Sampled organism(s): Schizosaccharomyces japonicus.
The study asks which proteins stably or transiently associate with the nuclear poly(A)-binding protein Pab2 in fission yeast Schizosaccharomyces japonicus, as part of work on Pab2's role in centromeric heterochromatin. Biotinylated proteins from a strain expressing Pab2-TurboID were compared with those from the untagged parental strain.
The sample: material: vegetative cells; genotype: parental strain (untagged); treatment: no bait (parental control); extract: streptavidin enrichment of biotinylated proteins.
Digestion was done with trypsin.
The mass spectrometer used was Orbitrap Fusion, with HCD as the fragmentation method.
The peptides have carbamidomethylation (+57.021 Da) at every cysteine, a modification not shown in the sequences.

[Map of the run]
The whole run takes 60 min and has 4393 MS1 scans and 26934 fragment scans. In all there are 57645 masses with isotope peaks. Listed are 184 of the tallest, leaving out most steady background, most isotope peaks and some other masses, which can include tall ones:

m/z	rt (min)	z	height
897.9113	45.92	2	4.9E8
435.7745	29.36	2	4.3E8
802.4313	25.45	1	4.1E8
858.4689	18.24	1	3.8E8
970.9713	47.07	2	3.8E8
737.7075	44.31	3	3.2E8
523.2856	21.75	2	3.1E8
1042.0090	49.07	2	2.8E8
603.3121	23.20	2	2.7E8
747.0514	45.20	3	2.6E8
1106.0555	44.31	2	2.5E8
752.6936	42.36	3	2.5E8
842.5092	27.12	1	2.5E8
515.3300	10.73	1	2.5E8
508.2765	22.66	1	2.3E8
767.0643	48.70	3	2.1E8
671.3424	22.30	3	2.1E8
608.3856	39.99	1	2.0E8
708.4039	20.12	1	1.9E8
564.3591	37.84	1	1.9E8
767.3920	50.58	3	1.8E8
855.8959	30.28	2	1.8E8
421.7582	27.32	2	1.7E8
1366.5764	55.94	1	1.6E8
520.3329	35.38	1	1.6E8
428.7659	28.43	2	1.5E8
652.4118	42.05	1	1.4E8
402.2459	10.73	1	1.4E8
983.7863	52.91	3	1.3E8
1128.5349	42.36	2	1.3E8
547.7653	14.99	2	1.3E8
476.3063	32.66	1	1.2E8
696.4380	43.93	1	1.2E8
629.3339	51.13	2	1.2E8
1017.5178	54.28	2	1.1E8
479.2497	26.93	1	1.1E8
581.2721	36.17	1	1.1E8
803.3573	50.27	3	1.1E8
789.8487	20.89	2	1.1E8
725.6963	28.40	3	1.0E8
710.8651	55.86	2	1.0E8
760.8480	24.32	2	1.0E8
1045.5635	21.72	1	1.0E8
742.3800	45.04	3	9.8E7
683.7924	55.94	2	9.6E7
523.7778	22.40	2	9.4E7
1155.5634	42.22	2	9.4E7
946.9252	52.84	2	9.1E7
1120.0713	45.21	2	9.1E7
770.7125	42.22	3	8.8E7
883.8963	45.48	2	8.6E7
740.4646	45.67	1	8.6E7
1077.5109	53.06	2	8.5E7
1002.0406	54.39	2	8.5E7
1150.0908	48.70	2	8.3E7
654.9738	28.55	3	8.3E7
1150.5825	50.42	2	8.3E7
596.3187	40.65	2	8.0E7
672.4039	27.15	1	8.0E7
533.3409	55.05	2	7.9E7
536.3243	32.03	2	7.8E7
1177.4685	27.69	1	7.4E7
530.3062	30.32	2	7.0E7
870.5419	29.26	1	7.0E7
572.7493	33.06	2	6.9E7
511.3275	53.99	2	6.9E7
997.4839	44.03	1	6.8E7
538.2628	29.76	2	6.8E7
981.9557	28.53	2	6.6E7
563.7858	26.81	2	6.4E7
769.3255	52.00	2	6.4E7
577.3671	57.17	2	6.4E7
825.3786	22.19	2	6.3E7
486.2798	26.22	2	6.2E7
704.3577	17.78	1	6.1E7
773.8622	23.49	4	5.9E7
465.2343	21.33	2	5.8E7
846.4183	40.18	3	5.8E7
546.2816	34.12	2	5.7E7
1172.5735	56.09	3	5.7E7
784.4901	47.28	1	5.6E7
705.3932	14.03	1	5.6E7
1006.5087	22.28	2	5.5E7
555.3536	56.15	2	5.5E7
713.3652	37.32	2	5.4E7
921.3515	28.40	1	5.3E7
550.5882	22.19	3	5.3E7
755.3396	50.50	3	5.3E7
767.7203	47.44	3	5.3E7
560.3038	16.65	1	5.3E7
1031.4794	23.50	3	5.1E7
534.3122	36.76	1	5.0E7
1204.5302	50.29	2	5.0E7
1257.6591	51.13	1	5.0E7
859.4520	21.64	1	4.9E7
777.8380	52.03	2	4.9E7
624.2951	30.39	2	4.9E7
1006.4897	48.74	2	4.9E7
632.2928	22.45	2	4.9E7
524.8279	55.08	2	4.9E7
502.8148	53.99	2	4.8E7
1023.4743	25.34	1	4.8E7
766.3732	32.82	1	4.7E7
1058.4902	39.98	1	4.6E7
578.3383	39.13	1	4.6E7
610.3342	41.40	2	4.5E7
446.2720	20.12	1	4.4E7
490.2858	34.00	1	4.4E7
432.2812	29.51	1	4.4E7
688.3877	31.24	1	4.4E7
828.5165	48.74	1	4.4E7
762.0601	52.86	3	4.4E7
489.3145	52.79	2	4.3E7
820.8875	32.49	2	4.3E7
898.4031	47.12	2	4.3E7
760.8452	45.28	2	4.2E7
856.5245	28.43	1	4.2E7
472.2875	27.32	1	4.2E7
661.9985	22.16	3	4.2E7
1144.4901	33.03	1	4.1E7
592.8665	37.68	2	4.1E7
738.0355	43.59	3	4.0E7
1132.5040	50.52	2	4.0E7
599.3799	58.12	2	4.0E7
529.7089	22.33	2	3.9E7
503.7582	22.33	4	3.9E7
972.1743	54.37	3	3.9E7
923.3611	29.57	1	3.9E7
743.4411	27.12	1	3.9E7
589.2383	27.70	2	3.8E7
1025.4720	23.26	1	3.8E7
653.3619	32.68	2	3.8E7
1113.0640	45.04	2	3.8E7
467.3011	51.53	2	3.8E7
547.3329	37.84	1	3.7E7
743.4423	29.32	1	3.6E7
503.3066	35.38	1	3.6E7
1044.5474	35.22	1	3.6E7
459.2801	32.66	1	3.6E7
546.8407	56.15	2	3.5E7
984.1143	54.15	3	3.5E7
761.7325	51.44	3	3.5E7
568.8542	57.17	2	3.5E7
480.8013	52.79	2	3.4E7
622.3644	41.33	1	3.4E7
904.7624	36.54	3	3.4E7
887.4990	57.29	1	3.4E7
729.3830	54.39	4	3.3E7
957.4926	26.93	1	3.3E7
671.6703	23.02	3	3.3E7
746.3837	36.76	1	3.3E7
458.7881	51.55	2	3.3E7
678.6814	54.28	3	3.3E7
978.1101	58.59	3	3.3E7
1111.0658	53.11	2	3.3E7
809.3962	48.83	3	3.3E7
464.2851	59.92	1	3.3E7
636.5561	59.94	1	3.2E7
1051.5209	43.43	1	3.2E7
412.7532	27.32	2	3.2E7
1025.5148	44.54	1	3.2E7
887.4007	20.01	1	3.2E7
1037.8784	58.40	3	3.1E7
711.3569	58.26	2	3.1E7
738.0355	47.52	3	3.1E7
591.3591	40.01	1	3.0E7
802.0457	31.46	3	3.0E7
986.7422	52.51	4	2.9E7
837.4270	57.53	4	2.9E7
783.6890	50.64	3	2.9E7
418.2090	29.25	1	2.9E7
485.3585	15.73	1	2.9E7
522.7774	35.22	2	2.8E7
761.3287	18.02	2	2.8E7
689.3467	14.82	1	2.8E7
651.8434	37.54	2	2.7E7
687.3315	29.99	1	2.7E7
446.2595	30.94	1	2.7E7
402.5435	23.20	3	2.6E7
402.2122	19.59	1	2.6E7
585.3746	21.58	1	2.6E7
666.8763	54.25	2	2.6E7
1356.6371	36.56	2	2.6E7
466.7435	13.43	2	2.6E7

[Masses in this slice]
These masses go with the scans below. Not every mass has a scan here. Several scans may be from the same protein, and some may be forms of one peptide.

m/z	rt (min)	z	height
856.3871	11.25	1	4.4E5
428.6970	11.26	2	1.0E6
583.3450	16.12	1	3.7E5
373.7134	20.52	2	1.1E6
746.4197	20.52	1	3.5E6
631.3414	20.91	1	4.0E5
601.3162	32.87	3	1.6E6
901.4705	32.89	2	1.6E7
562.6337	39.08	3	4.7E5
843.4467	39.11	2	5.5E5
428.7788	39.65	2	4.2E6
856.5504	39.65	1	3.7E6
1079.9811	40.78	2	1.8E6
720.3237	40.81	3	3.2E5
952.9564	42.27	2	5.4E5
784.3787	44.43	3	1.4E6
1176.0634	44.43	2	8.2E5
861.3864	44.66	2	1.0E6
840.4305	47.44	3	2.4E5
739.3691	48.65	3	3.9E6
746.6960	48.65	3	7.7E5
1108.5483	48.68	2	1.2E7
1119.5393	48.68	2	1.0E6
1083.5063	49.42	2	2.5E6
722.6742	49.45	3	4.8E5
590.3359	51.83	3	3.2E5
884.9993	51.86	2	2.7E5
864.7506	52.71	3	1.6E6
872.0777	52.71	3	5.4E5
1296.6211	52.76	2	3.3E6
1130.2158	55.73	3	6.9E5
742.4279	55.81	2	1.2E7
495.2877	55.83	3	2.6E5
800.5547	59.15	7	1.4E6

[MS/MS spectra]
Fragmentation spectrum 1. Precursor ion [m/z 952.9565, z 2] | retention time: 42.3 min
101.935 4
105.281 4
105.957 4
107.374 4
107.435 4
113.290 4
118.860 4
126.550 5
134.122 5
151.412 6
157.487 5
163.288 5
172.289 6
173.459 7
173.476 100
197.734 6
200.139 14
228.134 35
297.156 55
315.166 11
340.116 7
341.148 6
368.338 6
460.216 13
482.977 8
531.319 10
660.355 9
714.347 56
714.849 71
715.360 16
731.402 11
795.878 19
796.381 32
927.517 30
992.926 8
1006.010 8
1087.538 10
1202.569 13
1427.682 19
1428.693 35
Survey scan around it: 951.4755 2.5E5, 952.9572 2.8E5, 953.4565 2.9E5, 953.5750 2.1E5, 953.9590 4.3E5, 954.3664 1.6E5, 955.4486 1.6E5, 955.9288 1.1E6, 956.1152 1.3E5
Leading candidate: NLSYPENCPVAEAEALK
Assignment confidence: firm, 99%
From: Pyruvate decarboxylase (SJAG_04842, B6K7W8)
Peak identities:
200.139 → a2
228.134 → b2
297.156 → b3-H2O
315.166 → b3
341.148 → int PEN
460.216 → b4-H2O
531.319 → y5
660.355 → y6
714.347 → y13^2+
714.849 → y13^2+ isotope
731.402 → y7
795.878 → y14^2+
796.381 → y14^2+ isotope
927.517 → y9
1087.538 → y10
1427.682 → y13

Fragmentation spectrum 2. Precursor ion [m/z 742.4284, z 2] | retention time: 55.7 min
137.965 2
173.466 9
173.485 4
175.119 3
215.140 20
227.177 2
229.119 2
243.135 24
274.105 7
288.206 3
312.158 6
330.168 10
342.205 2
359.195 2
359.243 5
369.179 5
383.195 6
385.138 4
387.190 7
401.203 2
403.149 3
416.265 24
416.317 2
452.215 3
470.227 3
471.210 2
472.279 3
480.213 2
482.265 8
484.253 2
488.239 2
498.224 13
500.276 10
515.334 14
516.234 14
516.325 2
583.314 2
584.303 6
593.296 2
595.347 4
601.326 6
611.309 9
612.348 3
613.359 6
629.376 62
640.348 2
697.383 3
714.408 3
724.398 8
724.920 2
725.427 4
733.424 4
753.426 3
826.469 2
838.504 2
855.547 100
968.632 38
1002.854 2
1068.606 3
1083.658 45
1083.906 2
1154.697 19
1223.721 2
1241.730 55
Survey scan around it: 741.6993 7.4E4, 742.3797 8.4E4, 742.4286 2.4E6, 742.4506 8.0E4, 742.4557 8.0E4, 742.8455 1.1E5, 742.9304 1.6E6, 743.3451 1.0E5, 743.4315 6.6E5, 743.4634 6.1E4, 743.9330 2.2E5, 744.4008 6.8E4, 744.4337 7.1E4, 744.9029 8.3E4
Leading candidate: LESADLLLNVGALR
Assignment confidence: firm, 99%
From: Pyruvate decarboxylase (SJAG_04842, B6K7W8)
Peak identities:
175.119 → y1
215.140 → a2
227.177 → int LL
229.119 → int DL
243.135 → b2
274.105 → int SAD
288.206 → y2
312.158 → b3-H2O
330.168 → b3
342.205 → int DLL
359.243 → y3
383.195 → b4-H2O
387.190 → int SADL
401.203 → b4
403.149 → int ESAD
416.265 → y4
488.239 → a5
498.224 → b5-H2O
515.334 → y5
516.234 → b5
611.309 → b6-H2O
612.348 → y6-NH3
629.376 → y6
724.398 → b7-H2O
733.424 → precursor-H2O^2+
855.547 → y8
968.632 → y9
1068.606 → b10
1083.658 → y10
1154.697 → y11
1223.721 → y12-H2O
1241.730 → y12

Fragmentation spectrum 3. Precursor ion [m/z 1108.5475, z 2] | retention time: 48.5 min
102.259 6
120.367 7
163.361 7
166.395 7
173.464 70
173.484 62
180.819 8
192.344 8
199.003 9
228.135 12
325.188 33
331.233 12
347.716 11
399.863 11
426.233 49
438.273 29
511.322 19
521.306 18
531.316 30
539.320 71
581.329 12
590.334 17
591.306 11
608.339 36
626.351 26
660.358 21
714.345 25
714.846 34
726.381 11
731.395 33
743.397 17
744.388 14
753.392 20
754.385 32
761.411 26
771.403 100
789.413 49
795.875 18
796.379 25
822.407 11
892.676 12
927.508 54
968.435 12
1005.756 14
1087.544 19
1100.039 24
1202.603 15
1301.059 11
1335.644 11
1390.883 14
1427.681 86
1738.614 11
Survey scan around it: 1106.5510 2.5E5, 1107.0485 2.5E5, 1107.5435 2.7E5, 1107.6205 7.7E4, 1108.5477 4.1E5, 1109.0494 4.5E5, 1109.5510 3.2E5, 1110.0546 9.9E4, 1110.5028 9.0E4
Relative to scan 1, this peptide measures about 311.18 Da heavier. Shared peaks include scan 1's y5, y6, y7, y9, y10, y13, y13^2+ and y14^2+. Shifted by that mass: scan 1's b2 to 539.320 (b5 here), b3 to 626.351 (b6 here).
Leading candidate: TPLNLSYPENCPVAEAEALK
Assignment confidence: firm, 99%
From: Pyruvate decarboxylase (SJAG_04842, B6K7W8)
Peak identities:
228.135 → int LN
325.188 → int PLN
331.233 → y3
426.233 → b4
438.273 → int PLNL
511.322 → a5
521.306 → b5-H2O
531.316 → y5
539.320 → b5
608.339 → b6-H2O
626.351 → b6
660.358 → y6
714.345 → y13^2+
714.846 → y13^2+ isotope
731.395 → y7
771.403 → b7-H2O
789.413 → b7
795.875 → y14^2+
796.379 → y14^2+ isotope
927.508 → y9
1087.544 → y10
1100.039 → precursor-NH3^2+
1427.681 → y13

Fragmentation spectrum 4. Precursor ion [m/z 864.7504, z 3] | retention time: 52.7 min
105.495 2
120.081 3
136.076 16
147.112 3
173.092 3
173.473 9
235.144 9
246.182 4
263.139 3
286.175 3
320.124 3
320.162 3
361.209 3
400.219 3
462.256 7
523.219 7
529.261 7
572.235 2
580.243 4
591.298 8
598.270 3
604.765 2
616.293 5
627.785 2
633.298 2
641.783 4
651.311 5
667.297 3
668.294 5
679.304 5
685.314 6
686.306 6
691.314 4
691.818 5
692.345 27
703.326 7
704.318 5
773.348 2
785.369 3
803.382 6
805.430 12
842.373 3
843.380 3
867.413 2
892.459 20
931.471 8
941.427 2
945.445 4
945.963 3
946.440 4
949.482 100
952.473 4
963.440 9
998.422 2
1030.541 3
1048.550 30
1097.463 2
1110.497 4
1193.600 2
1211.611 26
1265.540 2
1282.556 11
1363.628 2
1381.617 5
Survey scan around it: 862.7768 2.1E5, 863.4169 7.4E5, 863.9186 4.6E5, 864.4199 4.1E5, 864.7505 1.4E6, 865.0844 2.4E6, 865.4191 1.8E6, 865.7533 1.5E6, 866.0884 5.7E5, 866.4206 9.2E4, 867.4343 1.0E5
Leading candidate: TAINESSPYFDGVYVGSLTETDVK
Assignment confidence: firm, 99%
From: Pyruvate decarboxylase (SJAG_04842, B6K7W8)
Peak identities:
120.081 → imm. F
136.076 → imm. Y
147.112 → y1
173.092 → b2
235.144 → int VY-CO
246.182 → y2
263.139 → int VY
286.175 → b3
320.124 → int FDG
320.162 → int GVY
361.209 → y3
400.219 → b4
462.256 → y4
523.219 → int PYFD
529.261 → b5
580.243 → int PYFDG
591.298 → y5
616.293 → b6
679.304 → int PYFDGV
685.314 → b7-H2O
692.345 → y6
703.326 → b7
805.430 → y7
892.459 → y8
931.471 → y9-H2O
949.482 → y9
963.440 → b9
1030.541 → y10-H2O
1048.550 → y10
1193.600 → y11-H2O
1211.611 → y11
1265.540 → b12-NH3
1282.556 → b12
1381.617 → b13

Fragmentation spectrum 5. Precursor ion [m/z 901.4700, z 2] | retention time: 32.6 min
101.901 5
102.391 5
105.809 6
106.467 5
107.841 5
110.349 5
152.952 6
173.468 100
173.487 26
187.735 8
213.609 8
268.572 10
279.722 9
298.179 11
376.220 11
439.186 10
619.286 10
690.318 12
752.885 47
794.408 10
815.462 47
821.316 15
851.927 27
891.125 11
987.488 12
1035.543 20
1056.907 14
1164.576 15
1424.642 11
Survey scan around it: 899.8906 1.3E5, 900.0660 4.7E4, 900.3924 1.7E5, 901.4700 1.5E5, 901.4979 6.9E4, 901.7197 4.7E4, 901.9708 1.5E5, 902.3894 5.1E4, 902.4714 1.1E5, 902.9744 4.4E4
Leading candidate: VPTPTAAEGYPAGTITQK
Assignment confidence: good, 90%
From: Pyruvate decarboxylase (SJAG_04842, B6K7W8)
Peak identities:
298.179 → b3
376.220 → y3
752.885 → y15^2+
794.408 → y16-H2O^2+
815.462 → y8
851.927 → y17^2+
987.488 → b10
1035.543 → y10
1164.576 → y11

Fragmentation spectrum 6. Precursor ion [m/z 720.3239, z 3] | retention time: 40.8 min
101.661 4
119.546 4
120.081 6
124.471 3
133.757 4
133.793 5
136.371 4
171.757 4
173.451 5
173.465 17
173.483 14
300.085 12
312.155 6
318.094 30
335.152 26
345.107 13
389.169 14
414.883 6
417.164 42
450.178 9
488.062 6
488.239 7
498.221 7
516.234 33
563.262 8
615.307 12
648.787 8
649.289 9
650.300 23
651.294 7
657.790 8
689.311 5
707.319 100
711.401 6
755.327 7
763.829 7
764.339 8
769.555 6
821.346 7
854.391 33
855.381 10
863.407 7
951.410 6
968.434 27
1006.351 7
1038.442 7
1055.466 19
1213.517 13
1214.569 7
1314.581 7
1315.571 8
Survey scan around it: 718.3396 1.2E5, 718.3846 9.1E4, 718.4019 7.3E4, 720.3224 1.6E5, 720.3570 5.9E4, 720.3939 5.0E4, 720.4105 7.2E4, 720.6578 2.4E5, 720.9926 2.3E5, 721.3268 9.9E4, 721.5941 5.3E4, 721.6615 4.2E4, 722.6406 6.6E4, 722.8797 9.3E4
Leading candidate: DSDVVVTETGTSNFGSLDCR
Assignment confidence: firm, 99%
From: Pyruvate decarboxylase (SJAG_04842, B6K7W8)
Peak identities:
120.081 → imm. F
300.085 → b3-H2O
318.094 → b3
335.152 → y2
389.169 → a4
417.164 → b4
450.178 → y3
488.239 → a5
498.221 → b5-H2O
516.234 → b5
563.262 → y4
615.307 → b6
648.787 → y12-H2O^2+
649.289 → y12-NH3^2+
650.300 → y5
657.790 → y12^2+
689.311 → y6-H2O
707.319 → y6
763.829 → y14-H2O^2+
764.339 → y14-NH3^2+
854.391 → y7
863.407 → y16-NH3^2+
951.410 → y8-NH3
968.434 → y8
1038.442 → y9-NH3
1055.466 → y9
1213.517 → y11
1314.581 → y12

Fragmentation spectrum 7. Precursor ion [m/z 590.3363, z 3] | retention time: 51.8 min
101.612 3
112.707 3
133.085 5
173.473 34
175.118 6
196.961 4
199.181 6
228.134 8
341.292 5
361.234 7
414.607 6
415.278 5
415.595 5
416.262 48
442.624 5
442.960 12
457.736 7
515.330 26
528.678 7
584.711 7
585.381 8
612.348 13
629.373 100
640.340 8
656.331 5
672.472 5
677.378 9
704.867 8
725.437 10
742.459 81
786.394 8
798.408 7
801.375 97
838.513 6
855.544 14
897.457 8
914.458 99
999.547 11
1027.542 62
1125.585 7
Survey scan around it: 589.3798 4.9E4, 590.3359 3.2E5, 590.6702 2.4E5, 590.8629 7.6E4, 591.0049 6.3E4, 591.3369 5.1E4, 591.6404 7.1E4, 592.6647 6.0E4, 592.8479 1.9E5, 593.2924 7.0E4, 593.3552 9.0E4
Compared with scan 2, this peptide measures about 285.14 Da heavier. The peaks in common include scan 2's y1, y4, y5, y6 and y8. Moved by the same mass: scan 2's b5 to 801.375 (b7 here).
Leading candidate: ERLESADLLLNVGALR
Assignment confidence: good, 90%
From: Pyruvate decarboxylase (SJAG_04842, B6K7W8)
Peak identities:
175.118 → y1
228.134 → int LN
416.262 → y4
457.736 → b8^2+
515.330 → y5
612.348 → y6-NH3
629.373 → y6
677.378 → b12^2+
725.437 → y7-NH3
742.459 → y7
801.375 → b7
838.513 → y8-NH3
855.544 → y8
914.458 → b8
999.547 → a9
1027.542 → b9

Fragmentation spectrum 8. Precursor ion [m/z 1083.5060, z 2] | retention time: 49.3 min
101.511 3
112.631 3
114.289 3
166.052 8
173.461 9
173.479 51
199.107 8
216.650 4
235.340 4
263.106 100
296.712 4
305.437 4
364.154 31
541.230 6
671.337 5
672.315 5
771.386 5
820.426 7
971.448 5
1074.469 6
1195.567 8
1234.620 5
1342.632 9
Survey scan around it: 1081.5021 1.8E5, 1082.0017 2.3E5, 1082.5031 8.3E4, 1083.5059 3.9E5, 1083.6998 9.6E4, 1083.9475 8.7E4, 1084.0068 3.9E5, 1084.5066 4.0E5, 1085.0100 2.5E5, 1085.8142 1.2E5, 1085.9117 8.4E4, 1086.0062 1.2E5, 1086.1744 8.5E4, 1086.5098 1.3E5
Leading candidate: EETQALVDATHFPTYVTPM[+15.9949]
Assignment confidence: good, 90%
From: Pyruvate decarboxylase (SJAG_04842, B6K7W8)
Peak identities:
166.052 → y1
199.107 → y2-CH4SO
263.106 → y2
364.154 → y3
541.230 → b5-H2O
672.315 → b6
771.386 → b7
971.448 → y8
1195.567 → b11
1342.632 → b12

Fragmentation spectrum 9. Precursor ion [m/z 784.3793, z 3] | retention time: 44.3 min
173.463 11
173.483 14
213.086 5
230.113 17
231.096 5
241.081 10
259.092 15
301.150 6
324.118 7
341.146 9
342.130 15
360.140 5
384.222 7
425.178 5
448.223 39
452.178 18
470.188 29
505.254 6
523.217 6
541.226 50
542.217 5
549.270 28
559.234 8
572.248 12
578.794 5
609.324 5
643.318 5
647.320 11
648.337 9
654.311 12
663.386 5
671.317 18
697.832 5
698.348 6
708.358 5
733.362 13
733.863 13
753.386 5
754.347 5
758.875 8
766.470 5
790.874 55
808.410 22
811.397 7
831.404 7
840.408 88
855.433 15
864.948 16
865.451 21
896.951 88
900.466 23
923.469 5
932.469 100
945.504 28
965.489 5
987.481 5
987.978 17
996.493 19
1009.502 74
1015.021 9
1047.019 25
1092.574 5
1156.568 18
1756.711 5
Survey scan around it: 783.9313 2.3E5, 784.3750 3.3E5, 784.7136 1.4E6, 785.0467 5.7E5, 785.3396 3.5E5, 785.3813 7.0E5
Relative to scan 8, this peptide measures about 185.12 Da heavier. Shifted by that mass: that scan's y2 to 448.223 (y4 here), y3 to 549.270 (y5 here), y8 to 1156.568 (y10 here).
Leading candidate: EETQALVDATHFPTYVTPM[+15.9949]GK
Assignment confidence: firm, 99%
From: Pyruvate decarboxylase (SJAG_04842, B6K7W8)
Peak identities:
230.113 → int TQ
231.096 → a2
241.081 → b2-H2O
259.092 → b2
301.150 → int TQA
342.130 → b3-H2O
360.140 → b3
384.222 → y4-CH4SO
425.178 → int DATH
448.223 → y4
470.188 → b4-H2O
505.254 → y9^2+
541.226 → b5-H2O
549.270 → y5
559.234 → b5
578.794 → y10^2+
647.320 → y11^2+
648.337 → y6
654.311 → b6-H2O
698.348 → y19^3+
733.362 → y13^2+
733.863 → y13^2+ isotope
758.875 → y14-CH4SO^2+
790.874 → y14^2+
808.410 → y15-CH4SO^2+
811.397 → y7
831.404 → y15-H2O^2+
840.408 → y15^2+
864.948 → y16-CH4SO^2+
865.451 → y16-CH4SO^2+ isotope
896.951 → y16^2+
900.466 → y17-CH4SO^2+
923.469 → y17-H2O^2+
932.469 → y17^2+
945.504 → y9-CH4SO
987.978 → y18-NH3^2+
996.493 → y18^2+
1009.502 → y9
1015.021 → y19-CH4SO^2+
1047.019 → y19^2+
1092.574 → y10-CH4SO
1156.568 → y10

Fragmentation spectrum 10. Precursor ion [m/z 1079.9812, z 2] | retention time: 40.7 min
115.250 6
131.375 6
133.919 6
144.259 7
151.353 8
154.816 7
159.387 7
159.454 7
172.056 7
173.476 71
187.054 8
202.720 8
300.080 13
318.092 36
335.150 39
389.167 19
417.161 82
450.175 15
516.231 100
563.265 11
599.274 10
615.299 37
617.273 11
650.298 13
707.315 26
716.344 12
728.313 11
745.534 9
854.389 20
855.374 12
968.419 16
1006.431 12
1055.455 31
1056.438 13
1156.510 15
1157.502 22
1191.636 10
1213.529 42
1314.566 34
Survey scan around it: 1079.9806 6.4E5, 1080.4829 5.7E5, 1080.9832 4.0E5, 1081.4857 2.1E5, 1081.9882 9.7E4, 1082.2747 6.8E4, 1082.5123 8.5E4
The same neutral mass as scan 6, in a different charge state and at about the same time. Recurring here: that scan's y4, y5, y6, y7, y8, y9, y11 and y12.
Leading candidate: DSDVVVTETGTSNFGSLDCR
Assignment confidence: firm, 99%
From: Pyruvate decarboxylase (SJAG_04842, B6K7W8)
Peak identities:
300.080 → b3-H2O
318.092 → b3
335.150 → y2
389.167 → a4
417.161 → b4
450.175 → y3
516.231 → b5
563.265 → y4
615.299 → b6
650.298 → y5
707.315 → y6
716.344 → b7
854.389 → y7
968.419 → y8
1055.455 → y9
1156.510 → y10
1213.529 → y11
1314.566 → y12

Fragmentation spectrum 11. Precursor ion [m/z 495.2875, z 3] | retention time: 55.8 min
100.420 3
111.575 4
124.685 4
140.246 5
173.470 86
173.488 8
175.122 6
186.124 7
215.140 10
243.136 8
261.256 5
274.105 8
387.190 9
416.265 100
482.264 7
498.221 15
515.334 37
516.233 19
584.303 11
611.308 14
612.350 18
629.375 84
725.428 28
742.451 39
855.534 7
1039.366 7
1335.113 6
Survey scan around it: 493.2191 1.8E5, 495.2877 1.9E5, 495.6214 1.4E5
The same neutral mass as scan 2, in a different charge state and at about the same time. The peaks in common include scan 2's b2, b5, y1, y4, y5 and y6.
Leading candidate: LESADLLLNVGALR
Assignment confidence: firm, 99%
From: Pyruvate decarboxylase (SJAG_04842, B6K7W8)
Peak identities:
175.122 → y1
215.140 → a2
243.136 → b2
274.105 → int SAD
387.190 → int SADL
416.265 → y4
498.221 → b5-H2O
515.334 → y5
516.233 → b5
611.308 → b6-H2O
612.350 → y6-NH3
629.375 → y6
725.428 → y7-NH3

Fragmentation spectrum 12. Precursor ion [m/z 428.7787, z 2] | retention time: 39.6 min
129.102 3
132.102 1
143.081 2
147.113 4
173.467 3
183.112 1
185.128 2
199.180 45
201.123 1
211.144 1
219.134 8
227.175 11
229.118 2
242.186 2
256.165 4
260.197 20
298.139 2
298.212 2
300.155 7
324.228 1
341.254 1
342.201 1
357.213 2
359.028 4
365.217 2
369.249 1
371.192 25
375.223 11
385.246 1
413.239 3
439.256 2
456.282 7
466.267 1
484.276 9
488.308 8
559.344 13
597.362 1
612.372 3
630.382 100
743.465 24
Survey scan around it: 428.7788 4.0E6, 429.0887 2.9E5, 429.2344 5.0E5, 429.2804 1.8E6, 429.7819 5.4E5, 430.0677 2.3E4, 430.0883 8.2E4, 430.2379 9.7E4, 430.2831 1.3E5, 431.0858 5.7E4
Leading candidate: IIAALDLK
Assignment confidence: firm, 99%
From: Pyruvate decarboxylase (SJAG_04842, B6K7W8)
Peak identities:
129.102 → y1-H2O
143.081 → int AA
147.113 → y1
185.128 → int IA
199.180 → a2
201.123 → int LD-CO
227.175 → b2
229.118 → int LD
242.186 → y2-H2O
256.165 → int IAA
260.197 → y2
298.212 → b3
300.155 → int ALD
341.254 → a4
342.201 → int LDL
357.213 → y3-H2O
369.249 → b4
371.192 → int AALD
375.223 → y3
413.239 → int ALDL
488.308 → y4
559.344 → y5
597.362 → b6
612.372 → y6-H2O
630.382 → y6
743.465 → y7

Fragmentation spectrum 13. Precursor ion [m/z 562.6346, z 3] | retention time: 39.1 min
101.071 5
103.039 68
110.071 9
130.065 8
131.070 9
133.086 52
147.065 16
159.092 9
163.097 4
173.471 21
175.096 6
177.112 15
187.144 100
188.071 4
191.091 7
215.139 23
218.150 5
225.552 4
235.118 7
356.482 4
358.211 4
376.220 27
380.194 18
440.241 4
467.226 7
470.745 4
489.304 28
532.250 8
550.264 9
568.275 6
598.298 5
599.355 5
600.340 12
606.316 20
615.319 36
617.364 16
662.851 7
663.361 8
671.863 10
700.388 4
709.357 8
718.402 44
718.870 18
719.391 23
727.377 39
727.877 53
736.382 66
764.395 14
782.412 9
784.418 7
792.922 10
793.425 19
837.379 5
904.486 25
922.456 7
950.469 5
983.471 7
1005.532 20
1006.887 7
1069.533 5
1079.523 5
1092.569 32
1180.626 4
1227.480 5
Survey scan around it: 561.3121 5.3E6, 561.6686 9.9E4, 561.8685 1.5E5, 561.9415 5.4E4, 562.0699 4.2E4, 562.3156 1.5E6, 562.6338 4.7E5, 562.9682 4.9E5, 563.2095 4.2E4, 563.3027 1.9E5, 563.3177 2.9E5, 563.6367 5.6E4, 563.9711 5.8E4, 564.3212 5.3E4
Leading candidate: TIELHSTWTQIGTAK
Assignment confidence: firm, 99%
From: Pyruvate decarboxylase (SJAG_04842, B6K7W8)
Peak identities:
101.071 → imm. Q
110.071 → imm. H
159.092 → imm. W
187.144 → a2
215.139 → b2
218.150 → y2
358.211 → y4-H2O
376.220 → y4
380.194 → int ELH
467.226 → int ELHS
489.304 → y5
599.355 → y6-H2O
600.340 → y6-NH3
606.316 → y11-H2O^2+
615.319 → y11^2+
617.364 → y6
662.851 → y12-H2O^2+
671.863 → y12^2+
718.402 → y7
727.377 → y13-H2O^2+
727.877 → y13-NH3^2+
736.382 → y13^2+
764.395 → b7-H2O
782.412 → b7
784.418 → y14-NH3^2+
792.922 → y14^2+
793.425 → y14^2+ isotope
904.486 → y8
950.469 → b8-H2O
1005.532 → y9
1069.533 → b9
1092.569 → y10

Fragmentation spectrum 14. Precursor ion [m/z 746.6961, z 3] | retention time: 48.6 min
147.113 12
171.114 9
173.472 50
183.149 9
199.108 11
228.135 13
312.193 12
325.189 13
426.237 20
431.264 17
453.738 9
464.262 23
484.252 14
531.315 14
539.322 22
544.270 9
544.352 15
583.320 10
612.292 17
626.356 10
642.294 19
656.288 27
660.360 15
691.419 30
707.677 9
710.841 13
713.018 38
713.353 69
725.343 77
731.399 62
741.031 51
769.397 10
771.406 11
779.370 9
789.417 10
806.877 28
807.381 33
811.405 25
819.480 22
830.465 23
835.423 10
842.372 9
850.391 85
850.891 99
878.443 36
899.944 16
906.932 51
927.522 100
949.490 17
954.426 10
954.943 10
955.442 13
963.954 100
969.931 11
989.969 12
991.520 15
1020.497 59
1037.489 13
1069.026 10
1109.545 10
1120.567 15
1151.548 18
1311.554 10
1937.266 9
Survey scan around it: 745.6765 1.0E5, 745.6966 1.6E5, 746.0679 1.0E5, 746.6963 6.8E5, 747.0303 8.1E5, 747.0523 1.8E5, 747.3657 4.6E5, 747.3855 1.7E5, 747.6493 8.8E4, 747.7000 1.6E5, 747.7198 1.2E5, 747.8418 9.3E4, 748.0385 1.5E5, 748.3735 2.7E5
Compared with scan 3, the neutral mass is about 21.99 Da heavier. Shared peaks include that scan's b4, b5, b6, b7, y5, y6, y7 and y9. Shifted by that mass, divided by the ion's charge: that scan's y13^2+ to 725.343, y14^2+ to 806.877.
Leading candidate: TPLNLSYPENCPVAEAEALK with a sodium ion in place of a proton (+21.982 Da); the site is not settled
Assignment confidence: good, 90%
From: Pyruvate decarboxylase (SJAG_04842, B6K7W8)
Peak identities:
147.113 → y1
171.114 → a2
199.108 → b2
228.135 → int LN
312.193 → b3
325.189 → int PLN
426.237 → b4
464.262 → y9^2+
531.315 → y5
539.322 → b5
626.356 → b6
660.360 → y6
713.018 → y19^3+
713.353 → y19^3+ isotope
725.343 → y13^2+
731.399 → y7
741.031 → precursor-NH3^3+
771.406 → b7-H2O
789.417 → b7
806.877 → y14^2+
807.381 → y14^2+ isotope
830.465 → y8
850.391 → y15^2+
850.891 → y15^2+ isotope
906.932 → y16^2+
927.522 → y9
954.943 → y17-H2O^2+
955.442 → y17-NH3^2+
963.954 → y17^2+
1020.497 → y18^2+
1037.489 → b9
1069.026 → y19^2+
1151.548 → b10
1311.554 → b11

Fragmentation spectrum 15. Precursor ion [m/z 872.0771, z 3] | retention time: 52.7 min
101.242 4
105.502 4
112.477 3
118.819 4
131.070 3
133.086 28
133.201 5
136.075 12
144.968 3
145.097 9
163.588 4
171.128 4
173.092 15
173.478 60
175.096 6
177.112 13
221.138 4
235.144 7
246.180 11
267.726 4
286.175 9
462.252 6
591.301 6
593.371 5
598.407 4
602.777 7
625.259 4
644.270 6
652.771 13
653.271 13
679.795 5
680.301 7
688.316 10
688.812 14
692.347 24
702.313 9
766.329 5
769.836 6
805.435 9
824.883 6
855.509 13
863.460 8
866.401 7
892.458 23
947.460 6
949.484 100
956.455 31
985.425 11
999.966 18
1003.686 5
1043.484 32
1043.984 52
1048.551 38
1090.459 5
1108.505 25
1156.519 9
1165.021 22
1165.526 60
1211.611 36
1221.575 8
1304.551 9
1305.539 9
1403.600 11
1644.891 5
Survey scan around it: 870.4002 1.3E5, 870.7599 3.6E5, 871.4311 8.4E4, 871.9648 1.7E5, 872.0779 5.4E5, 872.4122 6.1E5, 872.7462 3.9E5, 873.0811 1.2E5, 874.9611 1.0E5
Compared with scan 4, the neutral mass is about 21.98 Da heavier. The peaks in common include scan 4's y4, y5, y6, y7, y8, y9, y10 and y11. Moved by the same mass: scan 4's b12 to 1304.551, b13 to 1403.600.
Leading candidate: TAINESSPYFDGVYVGSLTETDVK with a sodium ion in place of a proton (+21.982 Da) (unlocalised)
Assignment confidence: good, 90%
From: Pyruvate decarboxylase (SJAG_04842, B6K7W8)
Peak identities:
136.075 → imm. Y
145.097 → a2
173.092 → b2
246.180 → y2
286.175 → b3
462.252 → y4
591.301 → y5
692.347 → y6
805.435 → y7
866.401 → precursor-NH3^3+
892.458 → y8
947.460 → y17-H2O^2+
949.484 → y9
956.455 → y17^2+
999.966 → y18^2+
1043.484 → y19^2+
1043.984 → y19^2+ isotope
1048.551 → y10
1156.519 → y21-NH3^2+
1165.021 → y21^2+
1165.526 → y21^2+ isotope
1211.611 → y11
1221.575 → y22^2+
1304.551 → b12
1403.600 → b13

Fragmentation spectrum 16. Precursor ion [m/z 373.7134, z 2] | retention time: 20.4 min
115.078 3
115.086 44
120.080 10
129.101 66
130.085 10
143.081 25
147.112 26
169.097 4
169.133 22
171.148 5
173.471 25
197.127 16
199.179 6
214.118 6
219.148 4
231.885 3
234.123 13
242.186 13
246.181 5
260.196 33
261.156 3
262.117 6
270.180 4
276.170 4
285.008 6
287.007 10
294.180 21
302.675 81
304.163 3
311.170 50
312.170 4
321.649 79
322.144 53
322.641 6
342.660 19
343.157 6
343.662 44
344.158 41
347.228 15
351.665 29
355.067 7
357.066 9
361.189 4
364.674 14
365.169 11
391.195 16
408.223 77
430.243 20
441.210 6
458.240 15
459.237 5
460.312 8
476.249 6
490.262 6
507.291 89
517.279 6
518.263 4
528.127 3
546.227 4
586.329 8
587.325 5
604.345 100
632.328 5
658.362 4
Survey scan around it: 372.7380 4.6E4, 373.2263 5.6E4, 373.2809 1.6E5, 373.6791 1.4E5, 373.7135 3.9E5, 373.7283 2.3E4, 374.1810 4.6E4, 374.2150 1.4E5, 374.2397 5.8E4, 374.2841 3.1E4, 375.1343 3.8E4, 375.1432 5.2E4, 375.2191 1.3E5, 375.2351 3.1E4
Leading candidate: AAPVNFK
Assignment confidence: firm, 98%
From: Pyruvate decarboxylase (SJAG_04842, B6K7W8)
Peak identities:
115.086 → a2
120.080 → imm. F
129.101 → y1-H2O
130.085 → y1-NH3
143.081 → b2
147.112 → y1
169.097 → int AP
169.133 → int PV-CO
197.127 → int PV
214.118 → int VN
234.123 → int NF-CO
262.117 → int NF
276.170 → y2-H2O
294.180 → y2
302.675 → y5^2+
311.170 → int PVN
391.195 → y3-NH3
408.223 → y3
458.240 → int PVNF
490.262 → y4-NH3
507.291 → y4
604.345 → y5

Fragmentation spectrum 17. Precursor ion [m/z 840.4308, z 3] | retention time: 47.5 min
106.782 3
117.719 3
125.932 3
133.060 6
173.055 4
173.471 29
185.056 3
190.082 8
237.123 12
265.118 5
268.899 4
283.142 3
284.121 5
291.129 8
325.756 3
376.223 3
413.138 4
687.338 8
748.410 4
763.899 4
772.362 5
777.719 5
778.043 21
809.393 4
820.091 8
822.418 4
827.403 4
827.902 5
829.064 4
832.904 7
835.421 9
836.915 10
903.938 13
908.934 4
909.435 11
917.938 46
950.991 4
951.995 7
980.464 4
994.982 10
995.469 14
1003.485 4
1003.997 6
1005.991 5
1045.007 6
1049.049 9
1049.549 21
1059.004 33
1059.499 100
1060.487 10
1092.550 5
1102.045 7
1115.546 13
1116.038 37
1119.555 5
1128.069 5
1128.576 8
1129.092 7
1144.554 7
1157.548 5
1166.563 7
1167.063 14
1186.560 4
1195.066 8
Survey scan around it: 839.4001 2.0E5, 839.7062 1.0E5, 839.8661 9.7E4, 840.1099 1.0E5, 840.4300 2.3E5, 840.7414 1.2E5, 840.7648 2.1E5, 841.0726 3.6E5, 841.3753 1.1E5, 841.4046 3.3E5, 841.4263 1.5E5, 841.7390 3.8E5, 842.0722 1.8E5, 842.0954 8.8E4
Leading candidate: TYGTPVTNTIELHSTWTQIGTAK
Assignment confidence: tentative, 40%
From: Pyruvate decarboxylase (SJAG_04842, B6K7W8), if the peptide is right
Peak identities:
237.123 → a2
265.118 → b2
376.223 → y4
950.991 → y17^2+
1049.049 → y19^2+
1049.549 → y19^2+ isotope
1092.550 → y10
1119.555 → y21-NH3^2+
1128.069 → y21^2+
1128.576 → y21^2+ isotope

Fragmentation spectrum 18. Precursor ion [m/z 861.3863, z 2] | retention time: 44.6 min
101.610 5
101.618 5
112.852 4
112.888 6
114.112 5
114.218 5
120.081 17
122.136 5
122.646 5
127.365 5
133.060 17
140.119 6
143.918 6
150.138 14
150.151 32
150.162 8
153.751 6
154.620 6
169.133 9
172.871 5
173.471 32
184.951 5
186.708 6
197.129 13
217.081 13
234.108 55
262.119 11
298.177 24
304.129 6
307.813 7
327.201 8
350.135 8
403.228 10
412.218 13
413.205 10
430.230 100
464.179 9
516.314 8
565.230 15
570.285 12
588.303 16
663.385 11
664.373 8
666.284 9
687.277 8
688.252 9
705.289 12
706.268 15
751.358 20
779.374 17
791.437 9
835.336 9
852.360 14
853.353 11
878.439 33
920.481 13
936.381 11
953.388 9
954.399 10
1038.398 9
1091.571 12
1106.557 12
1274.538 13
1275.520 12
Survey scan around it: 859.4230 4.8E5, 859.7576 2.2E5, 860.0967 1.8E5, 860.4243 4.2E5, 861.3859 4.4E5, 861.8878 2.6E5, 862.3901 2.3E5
Leading candidate: SDFNTGTFTYGTPVTN
Assignment confidence: firm, 99%
From: Pyruvate decarboxylase (SJAG_04842, B6K7W8)
Peak identities:
120.081 → imm. F
133.060 → y1
169.133 → int PV-CO
197.129 → int PV
217.081 → y2-NH3
234.108 → y2
262.119 → int FN
298.177 → int TPV
350.135 → b3
412.218 → y4-H2O
413.205 → y4-NH3
430.230 → y4
464.179 → b4
565.230 → b5
570.285 → y6-H2O
588.303 → y6
705.289 → b7-H2O
706.268 → b7-NH3
751.358 → y7
852.360 → b8-H2O
853.353 → b8-NH3
953.388 → b9-H2O
954.399 → b9-NH3
1274.538 → b12-H2O
1275.520 → b12-NH3

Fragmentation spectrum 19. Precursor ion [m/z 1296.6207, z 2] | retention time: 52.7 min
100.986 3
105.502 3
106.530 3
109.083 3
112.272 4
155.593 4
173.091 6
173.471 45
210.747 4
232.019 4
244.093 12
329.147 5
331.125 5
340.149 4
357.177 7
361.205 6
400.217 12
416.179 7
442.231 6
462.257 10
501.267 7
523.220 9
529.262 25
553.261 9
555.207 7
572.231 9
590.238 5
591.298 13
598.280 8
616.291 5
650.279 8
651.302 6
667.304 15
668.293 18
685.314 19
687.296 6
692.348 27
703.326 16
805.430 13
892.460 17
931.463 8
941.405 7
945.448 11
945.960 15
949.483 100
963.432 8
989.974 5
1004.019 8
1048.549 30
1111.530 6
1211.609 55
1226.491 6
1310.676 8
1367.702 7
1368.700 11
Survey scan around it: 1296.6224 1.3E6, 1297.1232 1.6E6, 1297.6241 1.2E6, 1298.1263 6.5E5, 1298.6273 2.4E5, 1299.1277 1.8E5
Same neutral mass as scan 4, at another charge and at about the same time. Shared peaks include that scan's y4, y5, y6, y7, y8, y9, y10 and y11.
Leading candidate: TAINESSPYFDGVYVGSLTETDVK
Assignment confidence: firm, 99%
From: Pyruvate decarboxylase (SJAG_04842, B6K7W8)
Peak identities:
173.091 → b2
244.093 → int NE
331.125 → int NES
357.177 → int INE
361.205 → y3
400.217 → b4
462.257 → y4
501.267 → a5
523.220 → int PYFD
529.262 → b5
591.298 → y5
598.280 → b6-H2O
616.291 → b6
685.314 → b7-H2O
692.348 → y6
703.326 → b7
805.430 → y7
892.460 → y8
931.463 → y9-H2O
945.448 → y17^2+
949.483 → y9
963.432 → b9
1048.549 → y10
1211.609 → y11
1310.676 → y12
1367.702 → y13
1368.700 → y13 isotope

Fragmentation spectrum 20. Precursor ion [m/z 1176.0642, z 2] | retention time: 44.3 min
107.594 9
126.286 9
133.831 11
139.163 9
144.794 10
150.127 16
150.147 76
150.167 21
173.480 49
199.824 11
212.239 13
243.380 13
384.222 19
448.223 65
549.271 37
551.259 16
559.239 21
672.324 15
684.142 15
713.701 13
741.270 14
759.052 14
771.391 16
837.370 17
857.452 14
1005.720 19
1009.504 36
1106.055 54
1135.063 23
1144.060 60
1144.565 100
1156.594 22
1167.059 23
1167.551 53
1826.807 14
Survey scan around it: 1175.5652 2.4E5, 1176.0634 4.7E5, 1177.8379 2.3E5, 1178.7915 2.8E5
The same neutral mass as scan 9, at another charge and at about the same time. Shared peaks include scan 9's b5, y4, y5 and y9.
Leading candidate: EETQALVDATHFPTYVTPM[+15.9949]GK
Assignment confidence: good, 90%
From: Pyruvate decarboxylase (SJAG_04842, B6K7W8)
Peak identities:
448.223 → y4
549.271 → y5
559.239 → b5
672.324 → b6
771.391 → b7
1009.504 → y9
1167.059 → precursor-H2O^2+
1167.551 → precursor-NH3^2+

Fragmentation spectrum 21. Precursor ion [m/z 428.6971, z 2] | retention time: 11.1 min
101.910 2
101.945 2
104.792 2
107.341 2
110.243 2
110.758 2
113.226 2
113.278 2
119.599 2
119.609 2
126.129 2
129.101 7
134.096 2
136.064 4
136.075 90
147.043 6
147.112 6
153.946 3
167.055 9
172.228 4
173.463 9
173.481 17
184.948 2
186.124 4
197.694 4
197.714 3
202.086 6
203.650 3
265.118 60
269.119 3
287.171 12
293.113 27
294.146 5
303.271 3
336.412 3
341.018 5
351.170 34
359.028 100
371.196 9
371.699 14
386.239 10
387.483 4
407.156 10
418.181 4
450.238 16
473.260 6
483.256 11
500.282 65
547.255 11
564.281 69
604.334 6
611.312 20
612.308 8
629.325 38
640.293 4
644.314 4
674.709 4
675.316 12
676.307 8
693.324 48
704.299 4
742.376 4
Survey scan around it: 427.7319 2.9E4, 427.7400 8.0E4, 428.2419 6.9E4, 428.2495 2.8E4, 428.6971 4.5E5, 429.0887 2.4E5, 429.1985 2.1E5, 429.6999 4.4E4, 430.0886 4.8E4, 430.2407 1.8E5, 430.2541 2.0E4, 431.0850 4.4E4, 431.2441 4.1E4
Leading candidate: YENVGM[+15.9949]K
Assignment confidence: firm, 99%
From: Pyruvate decarboxylase (SJAG_04842, B6K7W8)
Peak identities:
129.101 → y1-H2O
136.075 → imm. Y
147.112 → y1
265.118 → a2
287.171 → y3-CH4SO
293.113 → b2
294.146 → y2
351.170 → y3
386.239 → y4-CH4SO
407.156 → b3
450.238 → y4
500.282 → y5-CH4SO
547.255 → y5-NH3
564.281 → y5
629.325 → y6-CH4SO
675.316 → y6-H2O
693.324 → y6

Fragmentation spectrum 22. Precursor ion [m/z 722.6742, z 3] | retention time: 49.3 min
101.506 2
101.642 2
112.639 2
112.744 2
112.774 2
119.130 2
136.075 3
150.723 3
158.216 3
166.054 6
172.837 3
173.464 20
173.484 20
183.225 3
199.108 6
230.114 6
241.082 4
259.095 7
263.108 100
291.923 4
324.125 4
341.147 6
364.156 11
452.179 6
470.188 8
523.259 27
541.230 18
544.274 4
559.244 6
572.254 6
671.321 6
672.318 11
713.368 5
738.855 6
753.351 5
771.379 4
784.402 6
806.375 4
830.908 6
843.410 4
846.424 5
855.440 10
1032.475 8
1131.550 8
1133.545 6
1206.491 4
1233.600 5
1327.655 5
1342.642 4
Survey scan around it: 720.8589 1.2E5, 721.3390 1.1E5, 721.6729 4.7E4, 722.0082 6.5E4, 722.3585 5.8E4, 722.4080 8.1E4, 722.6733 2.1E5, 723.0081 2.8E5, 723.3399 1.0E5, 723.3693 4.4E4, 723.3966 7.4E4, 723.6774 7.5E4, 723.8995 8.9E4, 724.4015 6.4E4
The same neutral mass as scan 8, in a different charge state and at about the same time. Recurring here: that scan's b6, b7, b12, y1, y2 and y3.
Leading candidate: EETQALVDATHFPTYVTPM[+15.9949]
Assignment confidence: good, 90%
From: Pyruvate decarboxylase (SJAG_04842, B6K7W8)
Peak identities:
136.075 → imm. Y
166.054 → y1
199.108 → y2-CH4SO
230.114 → int TQ
241.082 → b2-H2O
259.095 → b2
263.108 → y2
364.156 → y3
470.188 → b4-H2O
541.230 → b5-H2O
559.244 → b5
672.318 → b6
738.855 → y13-H2O^2+
771.379 → b7
806.375 → y7-H2O
830.908 → y15-H2O^2+
843.410 → b15-H2O^2+
1342.642 → b12

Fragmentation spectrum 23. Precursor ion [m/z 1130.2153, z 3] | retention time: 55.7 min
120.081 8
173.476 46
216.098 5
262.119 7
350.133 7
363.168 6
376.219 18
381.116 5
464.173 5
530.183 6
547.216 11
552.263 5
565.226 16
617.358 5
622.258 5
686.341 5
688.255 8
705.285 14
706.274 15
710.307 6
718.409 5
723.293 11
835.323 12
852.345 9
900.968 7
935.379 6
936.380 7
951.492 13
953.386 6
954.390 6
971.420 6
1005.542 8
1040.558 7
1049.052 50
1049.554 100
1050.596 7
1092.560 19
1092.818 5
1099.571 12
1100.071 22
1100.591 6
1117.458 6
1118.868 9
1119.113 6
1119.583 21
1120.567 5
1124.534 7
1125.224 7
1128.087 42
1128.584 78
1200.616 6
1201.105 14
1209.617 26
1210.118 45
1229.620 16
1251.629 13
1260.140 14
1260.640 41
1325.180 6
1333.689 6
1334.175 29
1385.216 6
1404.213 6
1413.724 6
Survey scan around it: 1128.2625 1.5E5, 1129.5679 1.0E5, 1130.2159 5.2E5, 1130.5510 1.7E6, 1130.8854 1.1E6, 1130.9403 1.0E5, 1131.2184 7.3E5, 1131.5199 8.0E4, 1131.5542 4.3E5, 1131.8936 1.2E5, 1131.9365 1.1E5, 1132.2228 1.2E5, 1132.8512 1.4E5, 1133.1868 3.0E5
Compared with scan 18, this peptide measures about 1666.87 Da heavier. The peaks in common include scan 18's b3, b4 and b5.
Leading candidate: SDFNTGTFTYGTPVTNTIELHSTWTQIGTAK
Assignment confidence: firm, 99%
From: Pyruvate decarboxylase (SJAG_04842, B6K7W8)
Peak identities:
120.081 → imm. F
216.098 → int NT
262.119 → int FN
350.133 → b3
363.168 → int FNT
376.219 → y4
464.173 → b4
547.216 → b5-H2O
565.226 → b5
617.358 → y6
622.258 → b6
705.285 → b7-H2O
706.274 → b7-NH3
718.409 → y7
723.293 → b7
852.345 → b8-H2O
953.386 → b9-H2O
954.390 → b9-NH3
971.420 → b9
1005.542 → y9
1040.558 → y19-NH3^2+
1049.052 → y19^2+
1049.554 → y19^2+ isotope
1092.560 → y10
1099.571 → y20^2+
1100.071 → y20^2+ isotope
1117.458 → b10-NH3
1119.583 → y21-NH3^2+
1124.534 → precursor-NH3^3+
1128.087 → y21^2+
1128.584 → y21^2+ isotope
1200.616 → y22-H2O^2+
1201.105 → y22-NH3^2+
1209.617 → y22^2+
1210.118 → y22^2+ isotope
1229.620 → y11
1251.629 → y23-NH3^2+
1260.140 → y23^2+
1260.640 → y23^2+ isotope
1325.180 → y24-NH3^2+
1333.689 → y24^2+
1404.213 → y26-NH3^2+

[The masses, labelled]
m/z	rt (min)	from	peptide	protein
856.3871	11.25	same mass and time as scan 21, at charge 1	YENVGM[+15.9949]K	Pyruvate decarboxylase (B6K7W8)
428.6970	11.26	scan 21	YENVGM[+15.9949]K	Pyruvate decarboxylase (B6K7W8)
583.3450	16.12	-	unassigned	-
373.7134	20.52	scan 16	AAPVNFK	Pyruvate decarboxylase (B6K7W8)
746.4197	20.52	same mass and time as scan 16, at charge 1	AAPVNFK	Pyruvate decarboxylase (B6K7W8)
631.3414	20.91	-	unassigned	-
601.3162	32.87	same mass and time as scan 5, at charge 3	VPTPTAAEGYPAGTITQK	Pyruvate decarboxylase (B6K7W8)
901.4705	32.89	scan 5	VPTPTAAEGYPAGTITQK	Pyruvate decarboxylase (B6K7W8)
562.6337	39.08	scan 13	TIELHSTWTQIGTAK	Pyruvate decarboxylase (B6K7W8)
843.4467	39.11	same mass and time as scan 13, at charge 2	TIELHSTWTQIGTAK	Pyruvate decarboxylase (B6K7W8)
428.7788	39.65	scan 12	IIAALDLK	Pyruvate decarboxylase (B6K7W8)
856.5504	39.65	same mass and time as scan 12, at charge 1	IIAALDLK	Pyruvate decarboxylase (B6K7W8)
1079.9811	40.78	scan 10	DSDVVVTETGTSNFGSLDCR	Pyruvate decarboxylase (B6K7W8)
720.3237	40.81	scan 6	DSDVVVTETGTSNFGSLDCR	Pyruvate decarboxylase (B6K7W8)
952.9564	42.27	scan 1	NLSYPENCPVAEAEALK	Pyruvate decarboxylase (B6K7W8)
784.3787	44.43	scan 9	EETQALVDATHFPTYVTPM[+15.9949]GK	Pyruvate decarboxylase (B6K7W8)
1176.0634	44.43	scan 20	EETQALVDATHFPTYVTPM[+15.9949]GK	Pyruvate decarboxylase (B6K7W8)
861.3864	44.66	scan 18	SDFNTGTFTYGTPVTN	Pyruvate decarboxylase (B6K7W8)
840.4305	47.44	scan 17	TYGTPVTNTIELHSTWTQIGTAK (only a guess)	Pyruvate decarboxylase (B6K7W8), if the peptide is right
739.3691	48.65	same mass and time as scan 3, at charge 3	TPLNLSYPENCPVAEAEALK	Pyruvate decarboxylase (B6K7W8)
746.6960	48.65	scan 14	TPLNLSYPENCPVAEAEALK with a sodium ion in place of a proton (+21.982 Da) (unlocalised)	Pyruvate decarboxylase (B6K7W8)
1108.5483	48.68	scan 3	TPLNLSYPENCPVAEAEALK	Pyruvate decarboxylase (B6K7W8)
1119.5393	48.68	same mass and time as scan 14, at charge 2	TPLNLSYPENCPVAEAEALK and a sodium ion in place of a proton (+21.982 Da), position not fixed by the fragments	Pyruvate decarboxylase (B6K7W8)
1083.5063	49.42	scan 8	EETQALVDATHFPTYVTPM[+15.9949]	Pyruvate decarboxylase (B6K7W8)
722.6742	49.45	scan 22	EETQALVDATHFPTYVTPM[+15.9949]	Pyruvate decarboxylase (B6K7W8)
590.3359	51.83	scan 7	ERLESADLLLNVGALR	Pyruvate decarboxylase (B6K7W8)
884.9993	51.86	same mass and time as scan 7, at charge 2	ERLESADLLLNVGALR	Pyruvate decarboxylase (B6K7W8)
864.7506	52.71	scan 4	TAINESSPYFDGVYVGSLTETDVK	Pyruvate decarboxylase (B6K7W8)
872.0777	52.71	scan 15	TAINESSPYFDGVYVGSLTETDVK with a sodium ion in place of a proton (+21.982 Da); the site is not settled	Pyruvate decarboxylase (B6K7W8)
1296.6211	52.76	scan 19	TAINESSPYFDGVYVGSLTETDVK	Pyruvate decarboxylase (B6K7W8)
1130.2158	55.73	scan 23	SDFNTGTFTYGTPVTNTIELHSTWTQIGTAK	Pyruvate decarboxylase (B6K7W8)
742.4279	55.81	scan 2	LESADLLLNVGALR	Pyruvate decarboxylase (B6K7W8)
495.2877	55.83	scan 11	LESADLLLNVGALR	Pyruvate decarboxylase (B6K7W8)
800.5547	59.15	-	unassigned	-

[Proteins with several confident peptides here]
- Scans 1, 2, 3, 4, 5, 6, 7, 8, 9, 10, 11, 12, 13, 14, 15, 16, 18, 19, 20, 21, 22 and 23: 15 peptides of Pyruvate decarboxylase (SJAG_04842, B6K7W8). These scans cover residues 187-206, 233-331, 337-344, 350-374 and 386-405 of its 571 residues. Scan 17 may belong here too.